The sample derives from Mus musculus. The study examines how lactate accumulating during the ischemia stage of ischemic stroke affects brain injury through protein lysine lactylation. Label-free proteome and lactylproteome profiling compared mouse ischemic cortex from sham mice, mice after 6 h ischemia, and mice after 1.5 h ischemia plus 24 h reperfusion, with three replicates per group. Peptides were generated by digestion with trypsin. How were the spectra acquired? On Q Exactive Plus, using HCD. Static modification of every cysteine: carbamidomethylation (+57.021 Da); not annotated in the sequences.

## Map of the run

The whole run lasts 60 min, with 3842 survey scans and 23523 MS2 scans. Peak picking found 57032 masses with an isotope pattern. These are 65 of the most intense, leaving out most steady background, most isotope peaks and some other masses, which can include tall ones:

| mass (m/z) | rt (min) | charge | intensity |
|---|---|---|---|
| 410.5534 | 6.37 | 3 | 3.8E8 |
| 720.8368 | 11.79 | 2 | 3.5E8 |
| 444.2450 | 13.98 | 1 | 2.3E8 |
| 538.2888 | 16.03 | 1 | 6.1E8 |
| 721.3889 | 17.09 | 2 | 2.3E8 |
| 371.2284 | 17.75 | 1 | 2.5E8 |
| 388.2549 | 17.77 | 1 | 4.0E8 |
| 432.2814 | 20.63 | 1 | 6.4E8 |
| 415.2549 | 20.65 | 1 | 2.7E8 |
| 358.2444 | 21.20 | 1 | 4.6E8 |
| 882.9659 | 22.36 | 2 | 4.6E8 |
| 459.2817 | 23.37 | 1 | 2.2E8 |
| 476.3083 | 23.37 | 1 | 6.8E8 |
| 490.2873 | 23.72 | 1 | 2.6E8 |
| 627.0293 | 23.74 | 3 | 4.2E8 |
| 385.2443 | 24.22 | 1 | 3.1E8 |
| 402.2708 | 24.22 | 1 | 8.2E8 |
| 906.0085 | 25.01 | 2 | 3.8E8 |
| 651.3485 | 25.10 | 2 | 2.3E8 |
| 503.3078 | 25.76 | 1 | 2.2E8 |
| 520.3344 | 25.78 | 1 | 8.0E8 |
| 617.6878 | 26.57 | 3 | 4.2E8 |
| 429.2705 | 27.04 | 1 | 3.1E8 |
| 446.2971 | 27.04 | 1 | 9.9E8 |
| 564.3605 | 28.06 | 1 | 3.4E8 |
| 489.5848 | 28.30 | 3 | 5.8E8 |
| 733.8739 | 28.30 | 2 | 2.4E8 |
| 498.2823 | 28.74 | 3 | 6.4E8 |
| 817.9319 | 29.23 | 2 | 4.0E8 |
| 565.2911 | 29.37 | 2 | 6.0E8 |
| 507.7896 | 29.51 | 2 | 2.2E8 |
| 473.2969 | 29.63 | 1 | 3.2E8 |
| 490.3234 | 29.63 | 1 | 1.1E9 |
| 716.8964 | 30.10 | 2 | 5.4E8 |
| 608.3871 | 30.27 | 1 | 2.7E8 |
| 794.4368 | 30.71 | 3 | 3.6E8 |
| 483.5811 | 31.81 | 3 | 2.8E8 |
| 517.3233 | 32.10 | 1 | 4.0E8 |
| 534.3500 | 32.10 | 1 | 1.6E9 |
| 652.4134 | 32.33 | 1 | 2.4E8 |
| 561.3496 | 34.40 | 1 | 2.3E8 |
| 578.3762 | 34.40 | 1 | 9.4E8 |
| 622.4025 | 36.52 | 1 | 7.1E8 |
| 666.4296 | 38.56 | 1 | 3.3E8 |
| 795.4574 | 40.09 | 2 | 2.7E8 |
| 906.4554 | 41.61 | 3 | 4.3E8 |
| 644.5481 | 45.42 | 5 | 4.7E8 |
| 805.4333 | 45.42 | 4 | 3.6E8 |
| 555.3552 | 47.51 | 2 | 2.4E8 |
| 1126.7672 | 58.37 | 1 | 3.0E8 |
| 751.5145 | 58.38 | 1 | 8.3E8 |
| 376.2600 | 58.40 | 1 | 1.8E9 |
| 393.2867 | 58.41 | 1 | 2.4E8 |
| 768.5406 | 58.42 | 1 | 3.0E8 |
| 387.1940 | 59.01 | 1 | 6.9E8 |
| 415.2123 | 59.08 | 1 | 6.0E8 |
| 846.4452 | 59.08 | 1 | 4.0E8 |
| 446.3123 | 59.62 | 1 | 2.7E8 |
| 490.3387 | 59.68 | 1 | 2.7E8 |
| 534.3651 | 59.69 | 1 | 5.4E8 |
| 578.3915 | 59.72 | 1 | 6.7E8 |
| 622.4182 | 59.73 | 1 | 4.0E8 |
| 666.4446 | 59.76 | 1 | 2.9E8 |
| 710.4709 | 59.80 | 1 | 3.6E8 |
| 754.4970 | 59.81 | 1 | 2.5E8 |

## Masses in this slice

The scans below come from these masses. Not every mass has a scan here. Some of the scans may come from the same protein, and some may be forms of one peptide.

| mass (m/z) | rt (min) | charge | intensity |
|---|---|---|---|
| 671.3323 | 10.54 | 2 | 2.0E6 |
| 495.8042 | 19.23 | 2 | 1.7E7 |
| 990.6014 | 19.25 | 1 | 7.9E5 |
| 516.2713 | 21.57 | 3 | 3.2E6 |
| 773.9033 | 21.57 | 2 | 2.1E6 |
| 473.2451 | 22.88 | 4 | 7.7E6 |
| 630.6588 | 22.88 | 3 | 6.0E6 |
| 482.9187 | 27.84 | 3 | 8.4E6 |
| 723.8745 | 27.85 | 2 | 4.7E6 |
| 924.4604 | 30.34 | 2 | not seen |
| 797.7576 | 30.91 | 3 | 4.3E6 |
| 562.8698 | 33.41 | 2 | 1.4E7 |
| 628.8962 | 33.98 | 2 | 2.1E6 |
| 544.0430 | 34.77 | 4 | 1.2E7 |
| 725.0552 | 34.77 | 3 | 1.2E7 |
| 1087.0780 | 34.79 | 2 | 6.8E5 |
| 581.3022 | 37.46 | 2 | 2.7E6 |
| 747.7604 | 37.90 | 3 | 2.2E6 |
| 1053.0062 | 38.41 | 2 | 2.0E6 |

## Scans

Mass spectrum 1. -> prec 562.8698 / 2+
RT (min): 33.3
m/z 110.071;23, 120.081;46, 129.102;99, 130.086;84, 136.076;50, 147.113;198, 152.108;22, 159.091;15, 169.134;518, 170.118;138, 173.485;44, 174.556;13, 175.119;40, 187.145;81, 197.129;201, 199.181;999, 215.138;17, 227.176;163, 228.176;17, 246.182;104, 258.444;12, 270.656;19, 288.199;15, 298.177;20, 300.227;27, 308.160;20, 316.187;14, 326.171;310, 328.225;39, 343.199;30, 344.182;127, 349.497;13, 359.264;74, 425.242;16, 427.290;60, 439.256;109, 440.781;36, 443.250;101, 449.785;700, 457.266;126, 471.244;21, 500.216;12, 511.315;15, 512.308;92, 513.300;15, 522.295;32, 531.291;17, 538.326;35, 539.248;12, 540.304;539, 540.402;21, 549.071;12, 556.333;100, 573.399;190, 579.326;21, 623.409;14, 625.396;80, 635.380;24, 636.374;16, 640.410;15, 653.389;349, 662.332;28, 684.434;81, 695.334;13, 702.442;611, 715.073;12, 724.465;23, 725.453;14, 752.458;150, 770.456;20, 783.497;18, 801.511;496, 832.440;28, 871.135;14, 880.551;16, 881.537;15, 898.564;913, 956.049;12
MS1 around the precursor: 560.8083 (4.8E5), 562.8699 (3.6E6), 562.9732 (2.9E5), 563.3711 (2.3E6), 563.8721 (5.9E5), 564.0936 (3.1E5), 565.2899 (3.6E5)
Suggested sequence: IIPVEK(+86.04)LVK
Estimated confidence: 90%
From: Microtubule-associated protein RP/EB family member 3 (Mapre3, Q6PER3)
Peak identities:
  129.102 y_1-H2O
  130.086 y_1-NH3
  147.113 y_1
  169.134 int PV-CO
  197.129 int PV
  199.181 a_2
  227.176 b_2
  246.182 y_2
  300.227 int K(+86.04)L-CO
  308.160 int PVE-H2O
  316.187 int EK(+86.04)-CO
  326.171 int PVE
  328.225 int K(+86.04)L
  344.182 int EK(+86.04)
  359.264 y_3
  425.242 int VEK(+86.04)-H2O
  427.290 int K(+86.04)LV
  439.256 int IPVE
  440.781 y_7-H2O++
  443.250 int VEK(+86.04)
  449.785 y_7++
  457.266 int EK(+86.04)L
  540.304 int PVEK(+86.04)
  556.333 int VEK(+86.04)L
  573.399 y_4
  653.389 int PVEK(+86.04)L
  684.434 y_5-H2O
  702.442 y_5
  752.458 int PVEK(+86.04)LV
  783.497 y_6-H2O
  801.511 y_6
  880.551 y_7-H2O
  881.537 y_7-NH3
  898.564 y_7

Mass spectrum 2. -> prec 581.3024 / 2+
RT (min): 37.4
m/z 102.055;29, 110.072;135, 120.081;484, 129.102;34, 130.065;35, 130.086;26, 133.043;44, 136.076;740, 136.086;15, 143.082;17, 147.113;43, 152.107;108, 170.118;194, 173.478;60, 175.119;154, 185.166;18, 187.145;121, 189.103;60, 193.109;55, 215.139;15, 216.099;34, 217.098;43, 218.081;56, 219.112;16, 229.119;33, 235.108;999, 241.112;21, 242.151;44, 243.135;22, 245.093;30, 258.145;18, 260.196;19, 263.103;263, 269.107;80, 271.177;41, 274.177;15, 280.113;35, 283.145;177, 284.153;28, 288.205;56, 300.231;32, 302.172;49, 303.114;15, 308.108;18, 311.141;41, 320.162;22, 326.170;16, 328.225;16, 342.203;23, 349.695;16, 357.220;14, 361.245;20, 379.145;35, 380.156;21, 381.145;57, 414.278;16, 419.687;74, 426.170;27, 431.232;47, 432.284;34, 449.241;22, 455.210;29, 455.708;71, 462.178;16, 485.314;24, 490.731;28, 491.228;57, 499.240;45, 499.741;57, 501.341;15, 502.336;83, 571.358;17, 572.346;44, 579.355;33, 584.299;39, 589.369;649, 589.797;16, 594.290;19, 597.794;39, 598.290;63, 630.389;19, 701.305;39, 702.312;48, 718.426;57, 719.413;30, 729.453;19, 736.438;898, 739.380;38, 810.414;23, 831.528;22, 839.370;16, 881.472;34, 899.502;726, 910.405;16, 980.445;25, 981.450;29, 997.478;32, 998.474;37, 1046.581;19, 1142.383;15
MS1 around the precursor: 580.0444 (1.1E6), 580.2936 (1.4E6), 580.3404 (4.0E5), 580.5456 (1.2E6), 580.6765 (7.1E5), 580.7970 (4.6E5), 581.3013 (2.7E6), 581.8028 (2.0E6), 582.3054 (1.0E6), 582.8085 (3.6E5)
Suggested sequence: DFYFSK(+86.04)LR
Estimated confidence: 90%
From: Microtubule-associated protein RP/EB family member 3 (Mapre3, Q6PER3)
Peak identities:
  120.081 imm. F
  136.076 imm. Y
  175.119 y_1
  235.108 a_2
  245.093 b_2-H2O
  263.103 b_2
  271.177 y_2-NH3
  274.177 int SK(+86.04)-CO
  283.145 int FY-CO
  288.205 y_2
  300.231 int K(+86.04)L-CO
  302.172 int SK(+86.04)
  311.141 int FY
  328.225 int K(+86.04)L
  426.170 b_3
  431.232 int FSK(+86.04)-H2O
  449.241 int FSK(+86.04)
  485.314 y_3-NH3
  502.336 y_3
  571.358 y_4-H2O
  572.346 y_4-NH3
  589.369 y_4
  718.426 y_5-H2O
  719.413 y_5-NH3
  736.438 y_5
  899.502 y_6
  1046.581 y_7

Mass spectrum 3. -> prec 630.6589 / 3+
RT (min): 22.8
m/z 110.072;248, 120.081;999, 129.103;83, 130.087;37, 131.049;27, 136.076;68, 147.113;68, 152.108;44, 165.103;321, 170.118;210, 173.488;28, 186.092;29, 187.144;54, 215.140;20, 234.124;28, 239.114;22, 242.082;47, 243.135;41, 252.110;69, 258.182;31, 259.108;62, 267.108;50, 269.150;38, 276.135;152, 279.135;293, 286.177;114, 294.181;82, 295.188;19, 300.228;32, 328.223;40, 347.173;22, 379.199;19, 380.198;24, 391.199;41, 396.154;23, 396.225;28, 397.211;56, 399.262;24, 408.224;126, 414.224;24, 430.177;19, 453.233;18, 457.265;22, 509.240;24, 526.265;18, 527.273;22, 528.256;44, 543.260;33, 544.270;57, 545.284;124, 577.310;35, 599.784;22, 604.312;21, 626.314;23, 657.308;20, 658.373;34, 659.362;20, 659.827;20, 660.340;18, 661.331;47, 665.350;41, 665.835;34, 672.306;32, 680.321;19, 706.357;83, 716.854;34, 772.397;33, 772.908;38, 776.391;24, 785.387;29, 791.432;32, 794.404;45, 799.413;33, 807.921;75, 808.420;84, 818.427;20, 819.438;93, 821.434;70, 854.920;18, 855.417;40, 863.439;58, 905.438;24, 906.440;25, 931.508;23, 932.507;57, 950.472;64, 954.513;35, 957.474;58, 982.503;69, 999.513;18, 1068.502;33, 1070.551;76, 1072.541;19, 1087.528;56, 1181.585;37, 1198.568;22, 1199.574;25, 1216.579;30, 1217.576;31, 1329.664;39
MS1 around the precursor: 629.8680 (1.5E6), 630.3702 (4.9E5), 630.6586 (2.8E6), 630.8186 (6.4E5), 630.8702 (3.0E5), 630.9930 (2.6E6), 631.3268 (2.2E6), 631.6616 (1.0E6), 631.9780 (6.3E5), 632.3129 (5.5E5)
Suggested sequence: FQAK(+86.04)LEHEYIHNFK
Estimated confidence: 90%
From: Microtubule-associated protein RP/EB family member 3 (Mapre3, Q6PER3) (or a close relative)
Peak identities:
  110.072 imm. H
  120.081 imm. F
  129.103 y_1-H2O
  130.087 y_1-NH3
  136.076 imm. Y
  147.113 y_1
  215.140 int LE-CO
  239.114 int EH-CO
  243.135 int LE
  252.110 int HN
  258.182 int AK(+86.04)-CO
  259.108 b_2-NH3
  267.108 int EH
  276.135 b_2
  286.177 int AK(+86.04)
  294.181 y_2
  300.228 int K(+86.04)L-CO
  328.223 int K(+86.04)L
  347.173 b_3
  391.199 y_3-NH3
  396.154 int EHE
  399.262 int AK(+86.04)L
  408.224 y_3
  457.265 int K(+86.04)LE
  509.240 int LEHE
  526.265 b_8-H2O++
  527.273 y_4-H2O
  528.256 y_4-NH3
  543.260 int HEYI
  544.270 y_8++
  545.284 y_4
  599.784 y_9-H2O++
  658.373 y_5
  772.397 y_11++
  799.413 y_12-NH3++
  807.921 y_12++
  808.420 y_12++ 13C
  821.434 y_6
  950.472 y_7
  1087.528 y_8
  1198.568 y_9-H2O
  1199.574 y_9-H2O 13C
  1216.579 y_9
  1217.576 y_9 13C
  1329.664 y_10

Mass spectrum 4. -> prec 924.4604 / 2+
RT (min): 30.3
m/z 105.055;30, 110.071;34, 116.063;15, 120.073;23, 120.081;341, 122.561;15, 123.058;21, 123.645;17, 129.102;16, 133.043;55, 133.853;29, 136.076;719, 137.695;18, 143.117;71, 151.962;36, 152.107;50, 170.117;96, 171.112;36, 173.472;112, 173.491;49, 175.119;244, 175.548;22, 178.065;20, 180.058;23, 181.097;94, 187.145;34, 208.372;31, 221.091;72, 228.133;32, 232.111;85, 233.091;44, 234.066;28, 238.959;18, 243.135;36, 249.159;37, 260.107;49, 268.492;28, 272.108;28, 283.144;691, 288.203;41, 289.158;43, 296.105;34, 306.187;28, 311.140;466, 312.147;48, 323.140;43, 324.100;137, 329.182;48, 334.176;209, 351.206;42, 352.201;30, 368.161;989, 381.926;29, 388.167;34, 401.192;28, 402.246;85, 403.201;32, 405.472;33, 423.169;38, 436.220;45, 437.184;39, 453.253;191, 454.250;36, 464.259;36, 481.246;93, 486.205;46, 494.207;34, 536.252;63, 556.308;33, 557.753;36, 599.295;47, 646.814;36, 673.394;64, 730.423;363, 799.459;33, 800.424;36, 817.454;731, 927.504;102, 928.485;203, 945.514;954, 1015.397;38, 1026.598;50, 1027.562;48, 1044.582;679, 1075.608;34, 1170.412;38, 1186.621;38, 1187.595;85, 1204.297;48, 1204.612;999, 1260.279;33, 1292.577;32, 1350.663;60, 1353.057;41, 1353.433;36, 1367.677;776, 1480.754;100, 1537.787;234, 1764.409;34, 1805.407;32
Suggested sequence: FYGLYCVQSGGK(+86.04)NIR
Estimated confidence: 90%
From: Phosphatidylinositol 4-phosphate 5-kinase type-1 gamma (Pip5k1c, O70161)
Peak identities:
  120.081 imm. F
  133.043 imm. C(cam)
  136.076 imm. Y
  143.117 int GL-CO
  171.112 int GL
  175.119 y_1
  221.091 int YG
  228.133 int VQ
  232.111 int CV-CO
  260.107 int CV
  283.144 a_2
  288.203 y_2
  296.105 int YC-CO
  311.140 b_2
  324.100 int YC
  329.182 int K(+86.04)N
  334.176 int YGL
  368.161 b_3
  388.167 int CVQ
  402.246 y_3
  423.169 int YCV
  437.184 int LYC
  453.253 a_4
  464.259 y_8-H2O++
  481.246 b_4
  494.207 int GLYC
  536.252 int LYCV
  673.394 y_5
  730.423 y_6
  800.424 y_7-NH3
  817.454 y_7
  927.504 y_8-H2O
  928.485 y_8-NH3
  945.514 y_8
  1027.562 y_9-NH3
  1044.582 y_9
  1187.595 y_10-NH3
  1204.612 y_10
  1367.677 y_11
  1480.754 y_12
  1537.787 y_13

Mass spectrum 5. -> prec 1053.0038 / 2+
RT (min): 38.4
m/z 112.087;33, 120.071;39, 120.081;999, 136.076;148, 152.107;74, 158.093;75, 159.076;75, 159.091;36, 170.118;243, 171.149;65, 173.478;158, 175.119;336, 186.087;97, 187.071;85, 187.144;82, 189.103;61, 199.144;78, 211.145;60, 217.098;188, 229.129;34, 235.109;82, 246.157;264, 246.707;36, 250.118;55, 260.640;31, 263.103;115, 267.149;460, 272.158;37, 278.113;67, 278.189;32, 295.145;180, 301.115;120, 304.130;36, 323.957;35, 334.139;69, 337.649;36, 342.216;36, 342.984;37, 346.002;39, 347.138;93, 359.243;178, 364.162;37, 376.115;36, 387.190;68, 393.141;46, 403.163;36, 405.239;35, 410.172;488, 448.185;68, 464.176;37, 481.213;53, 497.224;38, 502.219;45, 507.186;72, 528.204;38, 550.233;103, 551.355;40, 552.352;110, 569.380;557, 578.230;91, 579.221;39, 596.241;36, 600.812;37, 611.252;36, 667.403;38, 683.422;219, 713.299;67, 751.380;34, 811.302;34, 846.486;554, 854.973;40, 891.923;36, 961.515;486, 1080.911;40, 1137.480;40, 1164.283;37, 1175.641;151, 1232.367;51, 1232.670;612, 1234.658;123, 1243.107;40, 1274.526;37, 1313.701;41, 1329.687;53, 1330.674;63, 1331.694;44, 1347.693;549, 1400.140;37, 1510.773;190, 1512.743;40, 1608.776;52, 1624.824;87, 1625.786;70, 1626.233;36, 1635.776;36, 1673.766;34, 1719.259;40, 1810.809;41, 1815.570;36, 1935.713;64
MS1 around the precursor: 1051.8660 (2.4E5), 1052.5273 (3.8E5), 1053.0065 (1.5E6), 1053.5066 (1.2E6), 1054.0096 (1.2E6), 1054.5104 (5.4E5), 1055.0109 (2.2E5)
Suggested sequence: FFDANYDGK(+86.04)DYNPLLAR
Estimated confidence: 90%
From: Microtubule-associated protein RP/EB family member 3 (Mapre3, Q6PER3)
Peak identities:
  112.087 imm. R-NH3
  120.081 imm. F
  136.076 imm. Y
  158.093 y_1-NH3
  159.076 int DA-CO
  175.119 y_1
  186.087 int AN
  187.071 int DA
  211.145 int PL
  229.129 y_2-NH3
  235.109 int FD-CO
  246.157 y_2
  250.118 int NY-CO
  263.103 int FD
  267.149 a_2
  278.113 int NY
  295.145 b_2
  301.115 int DAN
  334.139 int FDA
  342.216 y_3-NH3
  359.243 y_3
  387.190 int DGK(+86.04)
  393.141 int NYD
  410.172 b_3
  448.185 int FDAN
  464.176 int DANY
  481.213 b_4
  502.219 int DGK(+86.04)D
  552.352 y_5-NH3
  569.380 y_5
  578.230 b_5-NH3
  683.422 y_6
  846.486 y_7
  961.515 y_8
  1175.641 y_9
  1232.670 y_10
  1329.687 y_11-H2O
  1330.674 y_11-NH3
  1347.693 y_11
  1510.773 y_12

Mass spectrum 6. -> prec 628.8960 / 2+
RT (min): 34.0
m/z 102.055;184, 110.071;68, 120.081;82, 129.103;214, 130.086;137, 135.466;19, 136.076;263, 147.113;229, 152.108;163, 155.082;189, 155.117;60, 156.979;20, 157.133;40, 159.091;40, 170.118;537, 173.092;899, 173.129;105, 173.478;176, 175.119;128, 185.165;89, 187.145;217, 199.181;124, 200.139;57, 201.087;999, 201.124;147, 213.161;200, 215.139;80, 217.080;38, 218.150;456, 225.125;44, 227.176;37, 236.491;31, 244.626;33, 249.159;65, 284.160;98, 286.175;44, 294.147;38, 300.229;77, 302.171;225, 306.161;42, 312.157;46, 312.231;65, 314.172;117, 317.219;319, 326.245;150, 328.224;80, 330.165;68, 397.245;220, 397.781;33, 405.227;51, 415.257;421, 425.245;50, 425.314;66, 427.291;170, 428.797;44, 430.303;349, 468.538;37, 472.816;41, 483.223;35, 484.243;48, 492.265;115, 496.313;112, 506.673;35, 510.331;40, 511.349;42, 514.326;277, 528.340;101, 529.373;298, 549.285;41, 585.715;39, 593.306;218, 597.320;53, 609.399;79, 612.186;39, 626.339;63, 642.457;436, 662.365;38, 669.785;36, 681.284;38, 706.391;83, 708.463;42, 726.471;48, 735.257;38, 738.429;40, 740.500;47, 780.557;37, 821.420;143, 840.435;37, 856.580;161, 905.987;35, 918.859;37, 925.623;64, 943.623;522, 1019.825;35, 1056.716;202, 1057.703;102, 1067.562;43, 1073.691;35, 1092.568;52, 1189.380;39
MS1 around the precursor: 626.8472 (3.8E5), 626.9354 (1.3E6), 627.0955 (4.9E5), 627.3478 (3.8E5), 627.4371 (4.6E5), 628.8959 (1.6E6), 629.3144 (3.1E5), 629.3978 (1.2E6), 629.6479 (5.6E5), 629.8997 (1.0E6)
Suggested sequence: AELSK(+86.04)LVIVAK
Estimated confidence: 90%
From: Myeloid-derived growth factor (Mydgf, Q9CPT4)
Peak identities:
  102.055 imm. E
  129.103 y_1-H2O
  130.086 y_1-NH3
  147.113 y_1
  173.092 a_2
  185.165 int LV-CO
  200.139 y_2-H2O
  201.087 b_2
  201.124 y_2-NH3
  213.161 int LV
  218.150 y_2
  284.160 int SK(+86.04)-H2O
  286.175 a_3
  300.229 int K(+86.04)L-CO
  302.171 int SK(+86.04)
  312.157 int ELS-H2O
  312.231 int VIV
  314.172 b_3
  317.219 y_3
  326.245 int LVI
  328.224 int K(+86.04)L
  330.165 int ELS
  397.245 int LSK(+86.04)-H2O
  415.257 int LSK(+86.04)
  425.314 int LVIV
  427.291 int K(+86.04)LV
  428.797 y_7++
  430.303 y_4
  514.326 int SK(+86.04)LV
  528.340 int LSK(+86.04)L
  529.373 y_5
  597.320 b_5-H2O
  642.457 y_6
  856.580 y_7
  943.623 y_8

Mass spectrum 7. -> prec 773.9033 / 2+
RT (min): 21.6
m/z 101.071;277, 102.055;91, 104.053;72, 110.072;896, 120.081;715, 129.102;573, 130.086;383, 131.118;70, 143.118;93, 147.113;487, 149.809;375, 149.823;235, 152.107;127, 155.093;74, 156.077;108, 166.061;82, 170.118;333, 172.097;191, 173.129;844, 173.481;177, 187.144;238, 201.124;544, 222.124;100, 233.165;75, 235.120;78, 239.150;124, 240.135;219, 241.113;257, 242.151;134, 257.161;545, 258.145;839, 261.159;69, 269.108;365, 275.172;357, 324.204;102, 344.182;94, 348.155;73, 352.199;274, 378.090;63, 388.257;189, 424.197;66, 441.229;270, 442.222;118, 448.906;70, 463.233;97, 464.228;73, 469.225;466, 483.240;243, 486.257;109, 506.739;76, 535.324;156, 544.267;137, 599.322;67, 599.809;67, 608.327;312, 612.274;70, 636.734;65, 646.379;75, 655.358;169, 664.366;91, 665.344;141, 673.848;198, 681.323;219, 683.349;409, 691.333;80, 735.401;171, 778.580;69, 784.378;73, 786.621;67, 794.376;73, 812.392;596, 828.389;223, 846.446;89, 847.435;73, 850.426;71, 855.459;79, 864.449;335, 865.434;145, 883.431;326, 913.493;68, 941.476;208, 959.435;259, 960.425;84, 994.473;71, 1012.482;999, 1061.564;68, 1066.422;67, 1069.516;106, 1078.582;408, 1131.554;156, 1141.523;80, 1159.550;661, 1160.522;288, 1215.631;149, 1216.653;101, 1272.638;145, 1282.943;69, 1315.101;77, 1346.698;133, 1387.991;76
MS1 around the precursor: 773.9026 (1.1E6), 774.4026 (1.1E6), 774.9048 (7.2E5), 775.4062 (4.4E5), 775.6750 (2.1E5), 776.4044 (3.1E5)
Suggested sequence: TVMHK(+86.04)EAEFLQK
Estimated confidence: 90%
From: Phosphatidylinositol 4-phosphate 5-kinase type-1 gamma (Pip5k1c, O70161)
Peak identities:
  101.071 imm. Q
  102.055 imm. E
  104.053 imm. M
  110.072 imm. H
  120.081 imm. F
  129.102 y_1-H2O
  130.086 y_1-NH3
  147.113 y_1
  173.129 a_2
  201.124 b_2
  233.165 int FL-CO
  241.113 int MH-CO
  242.151 int LQ
  257.161 y_2-H2O
  258.145 y_2-NH3
  261.159 int FL
  269.108 int MH
  275.172 y_2
  324.204 int HK(+86.04)-CO
  344.182 int K(+86.04)E
  348.155 int AEF
  352.199 int HK(+86.04)
  388.257 y_3
  441.229 a_4
  442.222 b_7++
  469.225 b_4
  483.240 int MHK(+86.04)
  506.739 b_8++
  535.324 y_4
  544.267 int K(+86.04)EAE
  599.322 y_9-H2O++
  599.809 y_9-NH3++
  608.327 y_9++
  655.358 a_5
  664.366 y_5
  665.344 b_5-H2O
  673.848 y_10++
  683.349 b_5
  735.401 y_6
  794.376 b_6-H2O
  812.392 b_6
  846.446 y_7-H2O
  847.435 y_7-NH3
  864.449 y_7
  865.434 b_7-H2O
  883.431 b_7
  994.473 b_8-H2O
  1012.482 b_8
  1061.564 y_8-NH3
  1078.582 y_8
  1131.554 a_9
  1141.523 b_9-H2O
  1159.550 b_9
  1215.631 y_9
  1272.638 b_10
  1346.698 y_10

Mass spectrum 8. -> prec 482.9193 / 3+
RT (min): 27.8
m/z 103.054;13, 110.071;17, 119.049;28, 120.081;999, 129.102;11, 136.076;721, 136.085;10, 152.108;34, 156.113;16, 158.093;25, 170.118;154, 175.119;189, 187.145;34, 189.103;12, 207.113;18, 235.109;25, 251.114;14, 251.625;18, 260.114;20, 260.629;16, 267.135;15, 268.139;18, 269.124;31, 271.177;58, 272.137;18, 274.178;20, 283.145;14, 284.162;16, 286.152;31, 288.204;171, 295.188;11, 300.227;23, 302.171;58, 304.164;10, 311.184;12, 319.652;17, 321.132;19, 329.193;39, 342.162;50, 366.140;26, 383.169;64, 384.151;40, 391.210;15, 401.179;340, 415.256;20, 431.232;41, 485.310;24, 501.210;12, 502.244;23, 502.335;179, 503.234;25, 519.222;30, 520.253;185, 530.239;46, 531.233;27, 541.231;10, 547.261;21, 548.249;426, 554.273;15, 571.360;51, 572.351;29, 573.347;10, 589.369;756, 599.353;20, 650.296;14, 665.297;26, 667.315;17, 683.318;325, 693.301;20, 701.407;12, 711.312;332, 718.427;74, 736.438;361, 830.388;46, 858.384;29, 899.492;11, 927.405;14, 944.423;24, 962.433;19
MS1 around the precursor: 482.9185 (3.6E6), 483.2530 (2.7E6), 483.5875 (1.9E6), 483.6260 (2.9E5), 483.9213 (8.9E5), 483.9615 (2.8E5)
Compared with scan 2, this peptide measures about 285.15 Da heavier. The peaks in common include that scan's y_1, y_2, y_3, y_4 and y_5. Shifted by that mass: scan 2's b_2 to 548.249 (b_4 here), b_3 to 711.312 (b_5 here).
Suggested sequence: ERDFYFSK(+86.04)LR
Estimated confidence: 90%
From: Microtubule-associated protein RP/EB family member 3 (Mapre3, Q6PER3)
Peak identities:
  120.081 imm. F
  136.076 imm. Y
  158.093 y_1-NH3
  175.119 y_1
  207.113 int FS-CO
  235.109 int FS
  268.139 b_2-H2O
  269.124 b_2-NH3
  271.177 y_2-NH3
  272.137 int RD
  274.178 int SK(+86.04)-CO
  284.162 int SK(+86.04)-H2O
  286.152 b_2
  288.204 y_2
  295.188 y_4++
  302.171 int SK(+86.04)
  383.169 b_3-H2O
  384.151 b_3-NH3
  401.179 b_3
  415.256 int SK(+86.04)L
  485.310 y_3-NH3
  502.335 y_3
  520.253 a_4
  530.239 b_4-H2O
  548.249 b_4
  571.360 y_4-H2O
  589.369 y_4
  683.318 a_5
  693.301 b_5-H2O
  711.312 b_5
  718.427 y_5-H2O
  736.438 y_5
  830.388 a_6
  858.384 b_6
  927.405 b_7-H2O

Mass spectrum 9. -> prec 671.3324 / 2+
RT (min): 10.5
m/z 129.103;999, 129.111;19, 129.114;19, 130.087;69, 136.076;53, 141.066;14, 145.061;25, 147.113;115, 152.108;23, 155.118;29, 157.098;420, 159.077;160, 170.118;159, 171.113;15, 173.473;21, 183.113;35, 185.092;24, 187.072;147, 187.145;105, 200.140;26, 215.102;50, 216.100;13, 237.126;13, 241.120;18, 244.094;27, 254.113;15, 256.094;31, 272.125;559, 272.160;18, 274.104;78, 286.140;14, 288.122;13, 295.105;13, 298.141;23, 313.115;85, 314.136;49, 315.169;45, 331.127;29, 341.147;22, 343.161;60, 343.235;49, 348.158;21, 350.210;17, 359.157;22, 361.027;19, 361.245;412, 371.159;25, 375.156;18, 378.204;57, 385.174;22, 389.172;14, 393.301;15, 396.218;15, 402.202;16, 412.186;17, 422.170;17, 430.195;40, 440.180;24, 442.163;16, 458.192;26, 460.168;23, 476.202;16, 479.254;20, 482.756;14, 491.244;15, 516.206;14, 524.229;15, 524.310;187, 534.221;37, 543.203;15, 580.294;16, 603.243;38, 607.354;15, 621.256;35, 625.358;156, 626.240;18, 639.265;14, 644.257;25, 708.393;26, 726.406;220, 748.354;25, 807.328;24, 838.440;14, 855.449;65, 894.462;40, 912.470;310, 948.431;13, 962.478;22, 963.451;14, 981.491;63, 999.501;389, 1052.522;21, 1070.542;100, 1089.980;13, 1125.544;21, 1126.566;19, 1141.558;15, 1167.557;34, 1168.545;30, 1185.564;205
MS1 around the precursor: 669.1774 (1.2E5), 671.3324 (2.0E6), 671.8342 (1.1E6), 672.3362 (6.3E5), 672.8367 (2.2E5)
Suggested sequence: GVDASGETTYK(+86.04)K
Estimated confidence: 90%
From: Phosphatidylinositol 4-phosphate 5-kinase type-1 gamma (Pip5k1c, O70161)
Peak identities:
  129.103 a_2
  130.087 y_1-NH3
  136.076 imm. Y
  141.066 int AS-H2O
  145.061 int SG
  147.113 y_1
  157.098 b_2
  159.077 int AS
  187.072 int DA
  215.102 int VD
  216.100 int ASG
  254.113 b_3-H2O
  256.094 int DAS-H2O
  272.125 b_3
  274.104 int DAS
  286.140 int VDA
  288.122 int GET
  315.169 a_4
  331.127 int DASG
  343.161 b_4
  343.235 y_2-H2O
  350.210 int YK(+86.04)-CO
  361.245 y_2
  378.204 int YK(+86.04)
  402.202 a_5
  412.186 b_5-H2O
  430.195 b_5
  479.254 int TYK(+86.04)
  491.244 y_8-H2O++
  524.310 y_3
  625.358 y_4
  708.393 y_5-H2O
  726.406 y_5
  855.449 y_6
  894.462 y_7-H2O
  912.470 y_7
  981.491 y_8-H2O
  999.501 y_8
  1052.522 y_9-H2O
  1070.542 y_9
  1167.557 y_10-H2O
  1168.545 y_10-NH3
  1185.564 y_10

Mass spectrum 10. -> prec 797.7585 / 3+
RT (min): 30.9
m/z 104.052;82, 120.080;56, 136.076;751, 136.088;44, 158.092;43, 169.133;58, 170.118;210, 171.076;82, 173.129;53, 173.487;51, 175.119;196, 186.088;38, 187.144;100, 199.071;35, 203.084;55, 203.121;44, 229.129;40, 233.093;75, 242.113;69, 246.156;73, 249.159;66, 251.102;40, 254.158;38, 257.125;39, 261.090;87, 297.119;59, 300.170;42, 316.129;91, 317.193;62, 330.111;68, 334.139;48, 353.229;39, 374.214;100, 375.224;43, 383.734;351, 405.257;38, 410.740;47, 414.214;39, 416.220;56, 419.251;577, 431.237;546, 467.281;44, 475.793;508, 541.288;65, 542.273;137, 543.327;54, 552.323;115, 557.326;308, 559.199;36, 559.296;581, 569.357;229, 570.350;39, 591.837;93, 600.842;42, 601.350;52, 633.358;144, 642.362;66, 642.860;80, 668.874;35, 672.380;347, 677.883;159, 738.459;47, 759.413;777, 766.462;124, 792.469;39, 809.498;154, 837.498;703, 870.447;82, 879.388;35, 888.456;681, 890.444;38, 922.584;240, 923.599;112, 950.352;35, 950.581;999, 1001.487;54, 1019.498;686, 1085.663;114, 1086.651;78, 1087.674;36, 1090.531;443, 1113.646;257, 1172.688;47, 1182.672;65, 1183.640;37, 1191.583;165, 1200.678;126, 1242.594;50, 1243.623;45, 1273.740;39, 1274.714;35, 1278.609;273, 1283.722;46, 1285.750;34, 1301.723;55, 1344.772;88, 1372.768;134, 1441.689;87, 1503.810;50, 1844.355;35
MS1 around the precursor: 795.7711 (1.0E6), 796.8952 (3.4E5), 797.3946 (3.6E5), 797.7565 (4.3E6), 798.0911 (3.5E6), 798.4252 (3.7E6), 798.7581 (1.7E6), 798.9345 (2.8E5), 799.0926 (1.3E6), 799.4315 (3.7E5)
Suggested sequence: RPVAQK(+86.04)ALYSTAMESIQGGAAR
Estimated confidence: 90%
From: Phosphatidylinositol 4-phosphate 5-kinase type-1 gamma (Pip5k1c, O70161)
Peak identities:
  104.052 imm. M
  136.076 imm. Y
  158.092 y_1-NH3
  175.119 y_1
  186.088 int QG
  203.084 int AM
  229.129 y_2-NH3
  233.093 int YS-H2O
  246.156 y_2
  251.102 int YS
  254.158 b_2
  257.125 int GGAA
  261.090 int ME
  300.170 y_3-NH3
  317.193 y_3
  353.229 b_3
  374.214 y_4
  375.224 b_6-NH3++
  383.734 b_6++
  410.740 b_7-NH3++
  414.214 y_5-NH3
  419.251 b_7++
  431.237 y_5
  467.281 b_8-NH3++
  475.793 b_8++
  542.273 y_6-NH3
  552.323 b_5
  557.326 b_9++
  559.296 y_6
  591.837 b_10-H2O++
  600.842 b_10++
  642.362 b_11-H2O++
  642.860 b_11-NH3++
  672.380 y_7
  677.883 b_12-H2O++
  738.459 a_6
  759.413 y_8
  766.462 b_6
  809.498 a_7
  837.498 b_7
  870.447 y_9-H2O
  888.456 y_9
  922.584 a_8
  950.581 b_8
  1001.487 y_10-H2O
  1019.498 y_10
  1090.531 y_11
  1113.646 b_9
  1172.688 a_10
  1182.672 b_10-H2O
  1183.640 b_10-NH3
  1191.583 y_12
  1200.678 b_10
  1278.609 y_13
  1283.722 b_11-H2O
  1301.723 b_11
  1344.772 a_12
  1372.768 b_12
  1441.689 y_14
  1503.810 b_13

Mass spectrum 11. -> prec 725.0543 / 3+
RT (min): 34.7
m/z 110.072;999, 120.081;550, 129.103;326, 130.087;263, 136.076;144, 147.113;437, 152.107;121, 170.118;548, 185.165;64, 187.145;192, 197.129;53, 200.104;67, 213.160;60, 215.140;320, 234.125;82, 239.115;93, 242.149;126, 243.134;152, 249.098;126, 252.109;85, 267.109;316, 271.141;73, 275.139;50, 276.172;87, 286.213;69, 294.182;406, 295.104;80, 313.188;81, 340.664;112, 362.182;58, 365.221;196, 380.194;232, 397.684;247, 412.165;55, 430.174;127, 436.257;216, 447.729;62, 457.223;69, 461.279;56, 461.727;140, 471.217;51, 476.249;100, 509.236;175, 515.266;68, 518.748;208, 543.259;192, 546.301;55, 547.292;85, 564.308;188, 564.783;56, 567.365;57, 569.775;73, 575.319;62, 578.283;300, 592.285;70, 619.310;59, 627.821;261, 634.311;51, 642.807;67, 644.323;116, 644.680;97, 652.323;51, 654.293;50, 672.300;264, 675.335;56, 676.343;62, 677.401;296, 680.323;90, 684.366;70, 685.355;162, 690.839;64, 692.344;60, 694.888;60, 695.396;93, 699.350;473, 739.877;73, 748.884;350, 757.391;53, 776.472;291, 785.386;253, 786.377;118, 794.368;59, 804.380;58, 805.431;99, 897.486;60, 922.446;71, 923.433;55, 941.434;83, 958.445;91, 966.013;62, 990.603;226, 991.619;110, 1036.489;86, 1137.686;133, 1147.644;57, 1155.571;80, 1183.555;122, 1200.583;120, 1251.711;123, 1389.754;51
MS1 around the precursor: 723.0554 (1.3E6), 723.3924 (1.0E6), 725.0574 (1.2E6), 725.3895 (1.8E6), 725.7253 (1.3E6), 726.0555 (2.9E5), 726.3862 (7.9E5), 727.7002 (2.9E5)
Suggested sequence: LEHEYIHNFK(+86.04)VLQAAFK
Estimated confidence: 90%
From: Microtubule-associated protein RP/EB family member 3 (Mapre3, Q6PER3)
Peak identities:
  110.072 imm. H
  120.081 imm. F
  129.103 y_1-H2O
  130.087 y_1-NH3
  136.076 imm. Y
  147.113 y_1
  185.165 int VL-CO
  200.104 int QA
  213.160 int VL
  215.140 a_2
  239.115 int EH-CO
  242.149 int LQ
  243.134 b_2
  249.098 int EH-H2O
  252.109 int HN
  267.109 int EH
  271.141 int QAA
  276.172 y_2-H2O
  294.182 y_2
  313.188 int LQA
  362.182 b_3-H2O
  365.221 y_3
  380.194 b_3
  412.165 int HEY-H2O
  430.174 int HEY
  436.257 y_4
  461.279 int FK(+86.04)V
  461.727 b_7++
  476.249 int NFK(+86.04)
  509.236 b_4
  518.748 b_8++
  543.259 int HEYI
  547.292 y_5-NH3
  564.308 y_5
  575.319 int NFK(+86.04)V
  592.285 b_9++
  654.293 b_5-H2O
  672.300 b_5
  677.401 y_6
  690.839 b_10-NH3++
  694.888 y_11++
  695.396 y_11++ 13C
  699.350 b_10++
  739.877 b_11-H2O++
  748.884 b_11++
  757.391 a_6
  776.472 y_7
  785.386 b_6
  805.431 b_12++
  897.486 y_14++
  922.446 b_7
  966.013 y_15++
  990.603 y_8
  1036.489 b_8
  1183.555 b_9
  1251.711 y_10

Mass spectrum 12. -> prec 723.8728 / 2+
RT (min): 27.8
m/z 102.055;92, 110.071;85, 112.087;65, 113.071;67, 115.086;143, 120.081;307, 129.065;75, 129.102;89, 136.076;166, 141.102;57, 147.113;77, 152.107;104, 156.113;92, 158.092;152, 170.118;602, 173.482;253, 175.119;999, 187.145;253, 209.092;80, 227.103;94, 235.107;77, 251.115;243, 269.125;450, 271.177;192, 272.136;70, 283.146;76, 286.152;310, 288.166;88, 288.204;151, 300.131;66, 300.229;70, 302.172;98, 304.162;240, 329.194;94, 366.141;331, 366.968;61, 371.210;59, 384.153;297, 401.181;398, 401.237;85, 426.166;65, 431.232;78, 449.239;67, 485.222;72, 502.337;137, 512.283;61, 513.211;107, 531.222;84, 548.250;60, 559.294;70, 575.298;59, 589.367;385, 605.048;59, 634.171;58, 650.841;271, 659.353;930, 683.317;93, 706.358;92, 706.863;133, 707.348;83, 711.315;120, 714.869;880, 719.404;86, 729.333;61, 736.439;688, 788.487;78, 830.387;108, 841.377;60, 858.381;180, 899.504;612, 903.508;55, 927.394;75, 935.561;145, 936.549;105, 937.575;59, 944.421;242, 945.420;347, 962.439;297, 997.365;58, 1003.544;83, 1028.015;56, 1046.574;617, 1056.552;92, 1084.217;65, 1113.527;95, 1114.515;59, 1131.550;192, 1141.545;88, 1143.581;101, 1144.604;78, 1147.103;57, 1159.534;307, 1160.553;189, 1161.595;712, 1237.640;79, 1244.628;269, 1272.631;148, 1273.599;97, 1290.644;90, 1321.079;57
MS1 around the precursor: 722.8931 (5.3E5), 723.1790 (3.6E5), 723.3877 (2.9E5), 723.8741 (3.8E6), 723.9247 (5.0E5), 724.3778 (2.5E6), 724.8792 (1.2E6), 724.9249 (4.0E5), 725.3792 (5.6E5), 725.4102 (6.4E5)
Same neutral mass as scan 8, in a different charge state and at about the same time. Shared peaks include that scan's b_4, b_5, b_6, y_1, y_2, y_3, y_4 and y_5.
Suggested sequence: ERDFYFSK(+86.04)LR
Estimated confidence: 90%
From: Microtubule-associated protein RP/EB family member 3 (Mapre3, Q6PER3)
Peak identities:
  102.055 a_1
  112.087 imm. R-NH3
  120.081 imm. F
  136.076 imm. Y
  158.092 y_1-NH3
  175.119 y_1
  235.107 int FS
  269.125 b_2-NH3
  271.177 y_2-NH3
  272.136 int RD
  286.152 b_2
  288.204 y_2
  302.172 int SK(+86.04)
  384.153 b_3-NH3
  401.181 b_3
  426.166 int DFY
  431.232 int FSK(+86.04)-H2O
  449.239 int FSK(+86.04)
  502.337 y_3
  531.222 b_4-NH3
  548.250 b_4
  589.367 y_4
  650.841 y_9-NH3++
  659.353 y_9++
  683.317 a_5
  711.315 b_5
  714.869 precursor-H2O++
  719.404 y_5-NH3
  736.439 y_5
  830.387 a_6
  858.381 b_6
  899.504 y_6
  927.394 b_7-H2O
  945.420 b_7
  1046.574 y_7
  1131.550 a_8
  1141.545 b_8-H2O
  1143.581 y_8-H2O
  1159.534 b_8
  1161.595 y_8
  1244.628 a_9
  1272.631 b_9

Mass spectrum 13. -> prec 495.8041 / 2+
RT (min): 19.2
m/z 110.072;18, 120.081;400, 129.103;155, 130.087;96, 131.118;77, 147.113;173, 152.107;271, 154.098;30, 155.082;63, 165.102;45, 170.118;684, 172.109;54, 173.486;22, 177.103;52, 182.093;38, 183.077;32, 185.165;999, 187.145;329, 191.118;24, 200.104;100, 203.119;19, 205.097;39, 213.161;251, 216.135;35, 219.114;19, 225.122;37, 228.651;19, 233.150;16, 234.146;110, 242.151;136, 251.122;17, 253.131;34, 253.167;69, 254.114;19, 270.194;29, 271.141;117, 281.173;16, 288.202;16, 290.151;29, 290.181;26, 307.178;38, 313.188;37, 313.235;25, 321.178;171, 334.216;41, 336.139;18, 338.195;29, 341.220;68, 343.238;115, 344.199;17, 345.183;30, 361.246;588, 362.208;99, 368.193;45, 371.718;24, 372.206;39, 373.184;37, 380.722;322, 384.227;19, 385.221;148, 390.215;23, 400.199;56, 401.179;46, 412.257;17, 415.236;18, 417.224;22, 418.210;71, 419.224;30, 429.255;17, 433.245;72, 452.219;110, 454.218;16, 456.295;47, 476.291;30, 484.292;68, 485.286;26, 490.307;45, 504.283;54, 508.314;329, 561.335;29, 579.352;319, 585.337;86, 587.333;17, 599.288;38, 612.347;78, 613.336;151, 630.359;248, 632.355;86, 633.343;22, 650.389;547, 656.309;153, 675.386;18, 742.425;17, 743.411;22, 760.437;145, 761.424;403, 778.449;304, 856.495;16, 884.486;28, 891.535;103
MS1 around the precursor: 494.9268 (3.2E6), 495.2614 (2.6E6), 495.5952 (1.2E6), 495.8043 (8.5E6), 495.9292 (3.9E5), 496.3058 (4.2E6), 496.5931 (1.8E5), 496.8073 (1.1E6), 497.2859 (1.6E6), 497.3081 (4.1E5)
Suggested sequence: VLQAAFK(+86.04)K
Estimated confidence: 90%
From: Microtubule-associated protein RP/EB family member 3 (Mapre3, Q6PER3)
Peak identities:
  120.081 imm. F
  129.103 y_1-H2O
  130.087 y_1-NH3
  147.113 y_1
  172.109 int QA-CO
  185.165 a_2
  191.118 int AF-CO
  200.104 int QA
  213.161 b_2
  219.114 int AF
  242.151 int LQ
  271.141 int QAA
  290.151 int AAF
  290.181 y_4++
  313.188 int LQA
  334.216 int FK(+86.04)-CO
  341.220 b_3
  343.238 y_2-H2O
  361.246 y_2
  362.208 int FK(+86.04)
  384.227 int LQAA
  412.257 b_4
  418.210 int QAAF
  433.245 int AFK(+86.04)
  490.307 y_3-H2O
  504.283 int AAFK(+86.04)
  508.314 y_3
  579.352 y_4
  612.347 b_6-H2O
  613.336 b_6-NH3
  630.359 b_6
  650.389 y_5
  761.424 y_6-NH3
  778.449 y_6
  891.535 y_7

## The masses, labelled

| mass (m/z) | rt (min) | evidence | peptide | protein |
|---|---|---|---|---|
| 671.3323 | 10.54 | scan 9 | GVDASGETTYK(+86.04)K | Pip5k1c |
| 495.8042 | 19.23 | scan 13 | VLQAAFK(+86.04)K | Mapre3 |
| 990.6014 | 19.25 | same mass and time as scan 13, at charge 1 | VLQAAFK(+86.04)K | Mapre3 |
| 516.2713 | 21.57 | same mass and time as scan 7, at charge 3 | TVMHK(+86.04)EAEFLQK | Pip5k1c |
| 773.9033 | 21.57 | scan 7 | TVMHK(+86.04)EAEFLQK | Pip5k1c |
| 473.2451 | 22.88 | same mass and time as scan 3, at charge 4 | FQAK(+86.04)LEHEYIHNFK | Mapre3 (or a close relative) |
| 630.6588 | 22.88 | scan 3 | FQAK(+86.04)LEHEYIHNFK | Mapre3 (or a close relative) |
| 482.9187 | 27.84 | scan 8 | ERDFYFSK(+86.04)LR | Mapre3 |
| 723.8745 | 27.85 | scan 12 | ERDFYFSK(+86.04)LR | Mapre3 |
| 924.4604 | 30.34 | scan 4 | FYGLYCVQSGGK(+86.04)NIR | Pip5k1c |
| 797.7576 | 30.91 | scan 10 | RPVAQK(+86.04)ALYSTAMESIQGGAAR | Pip5k1c |
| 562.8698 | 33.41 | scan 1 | IIPVEK(+86.04)LVK | Mapre3 |
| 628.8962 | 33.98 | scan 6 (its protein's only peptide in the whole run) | AELSK(+86.04)LVIVAK | Mydgf (rests on one peptide) |
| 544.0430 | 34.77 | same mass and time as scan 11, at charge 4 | LEHEYIHNFK(+86.04)VLQAAFK | Mapre3 |
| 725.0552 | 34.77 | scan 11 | LEHEYIHNFK(+86.04)VLQAAFK | Mapre3 |
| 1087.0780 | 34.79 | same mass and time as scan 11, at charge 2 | LEHEYIHNFK(+86.04)VLQAAFK | Mapre3 |
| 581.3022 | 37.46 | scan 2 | DFYFSK(+86.04)LR | Mapre3 |
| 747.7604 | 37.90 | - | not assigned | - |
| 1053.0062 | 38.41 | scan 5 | FFDANYDGK(+86.04)DYNPLLAR | Mapre3 |

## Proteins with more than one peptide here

- Scans 1, 2, 3, 5, 8, 11, 12 and 13: 7 peptides of Microtubule-associated protein RP/EB family member 3 (Mapre3, Q6PER3). These scans cover residues 63-84, 90-98, 114-130 and 222-231 of its 281 residues. 1 of the peptides could also come from a close relative.
- Scans 4, 7, 9 and 10: 4 peptides of Phosphatidylinositol 4-phosphate 5-kinase type-1 gamma (Pip5k1c, O70161). These scans cover residues 62-73, 189-200, 220-234 and 346-367 of its 661 residues.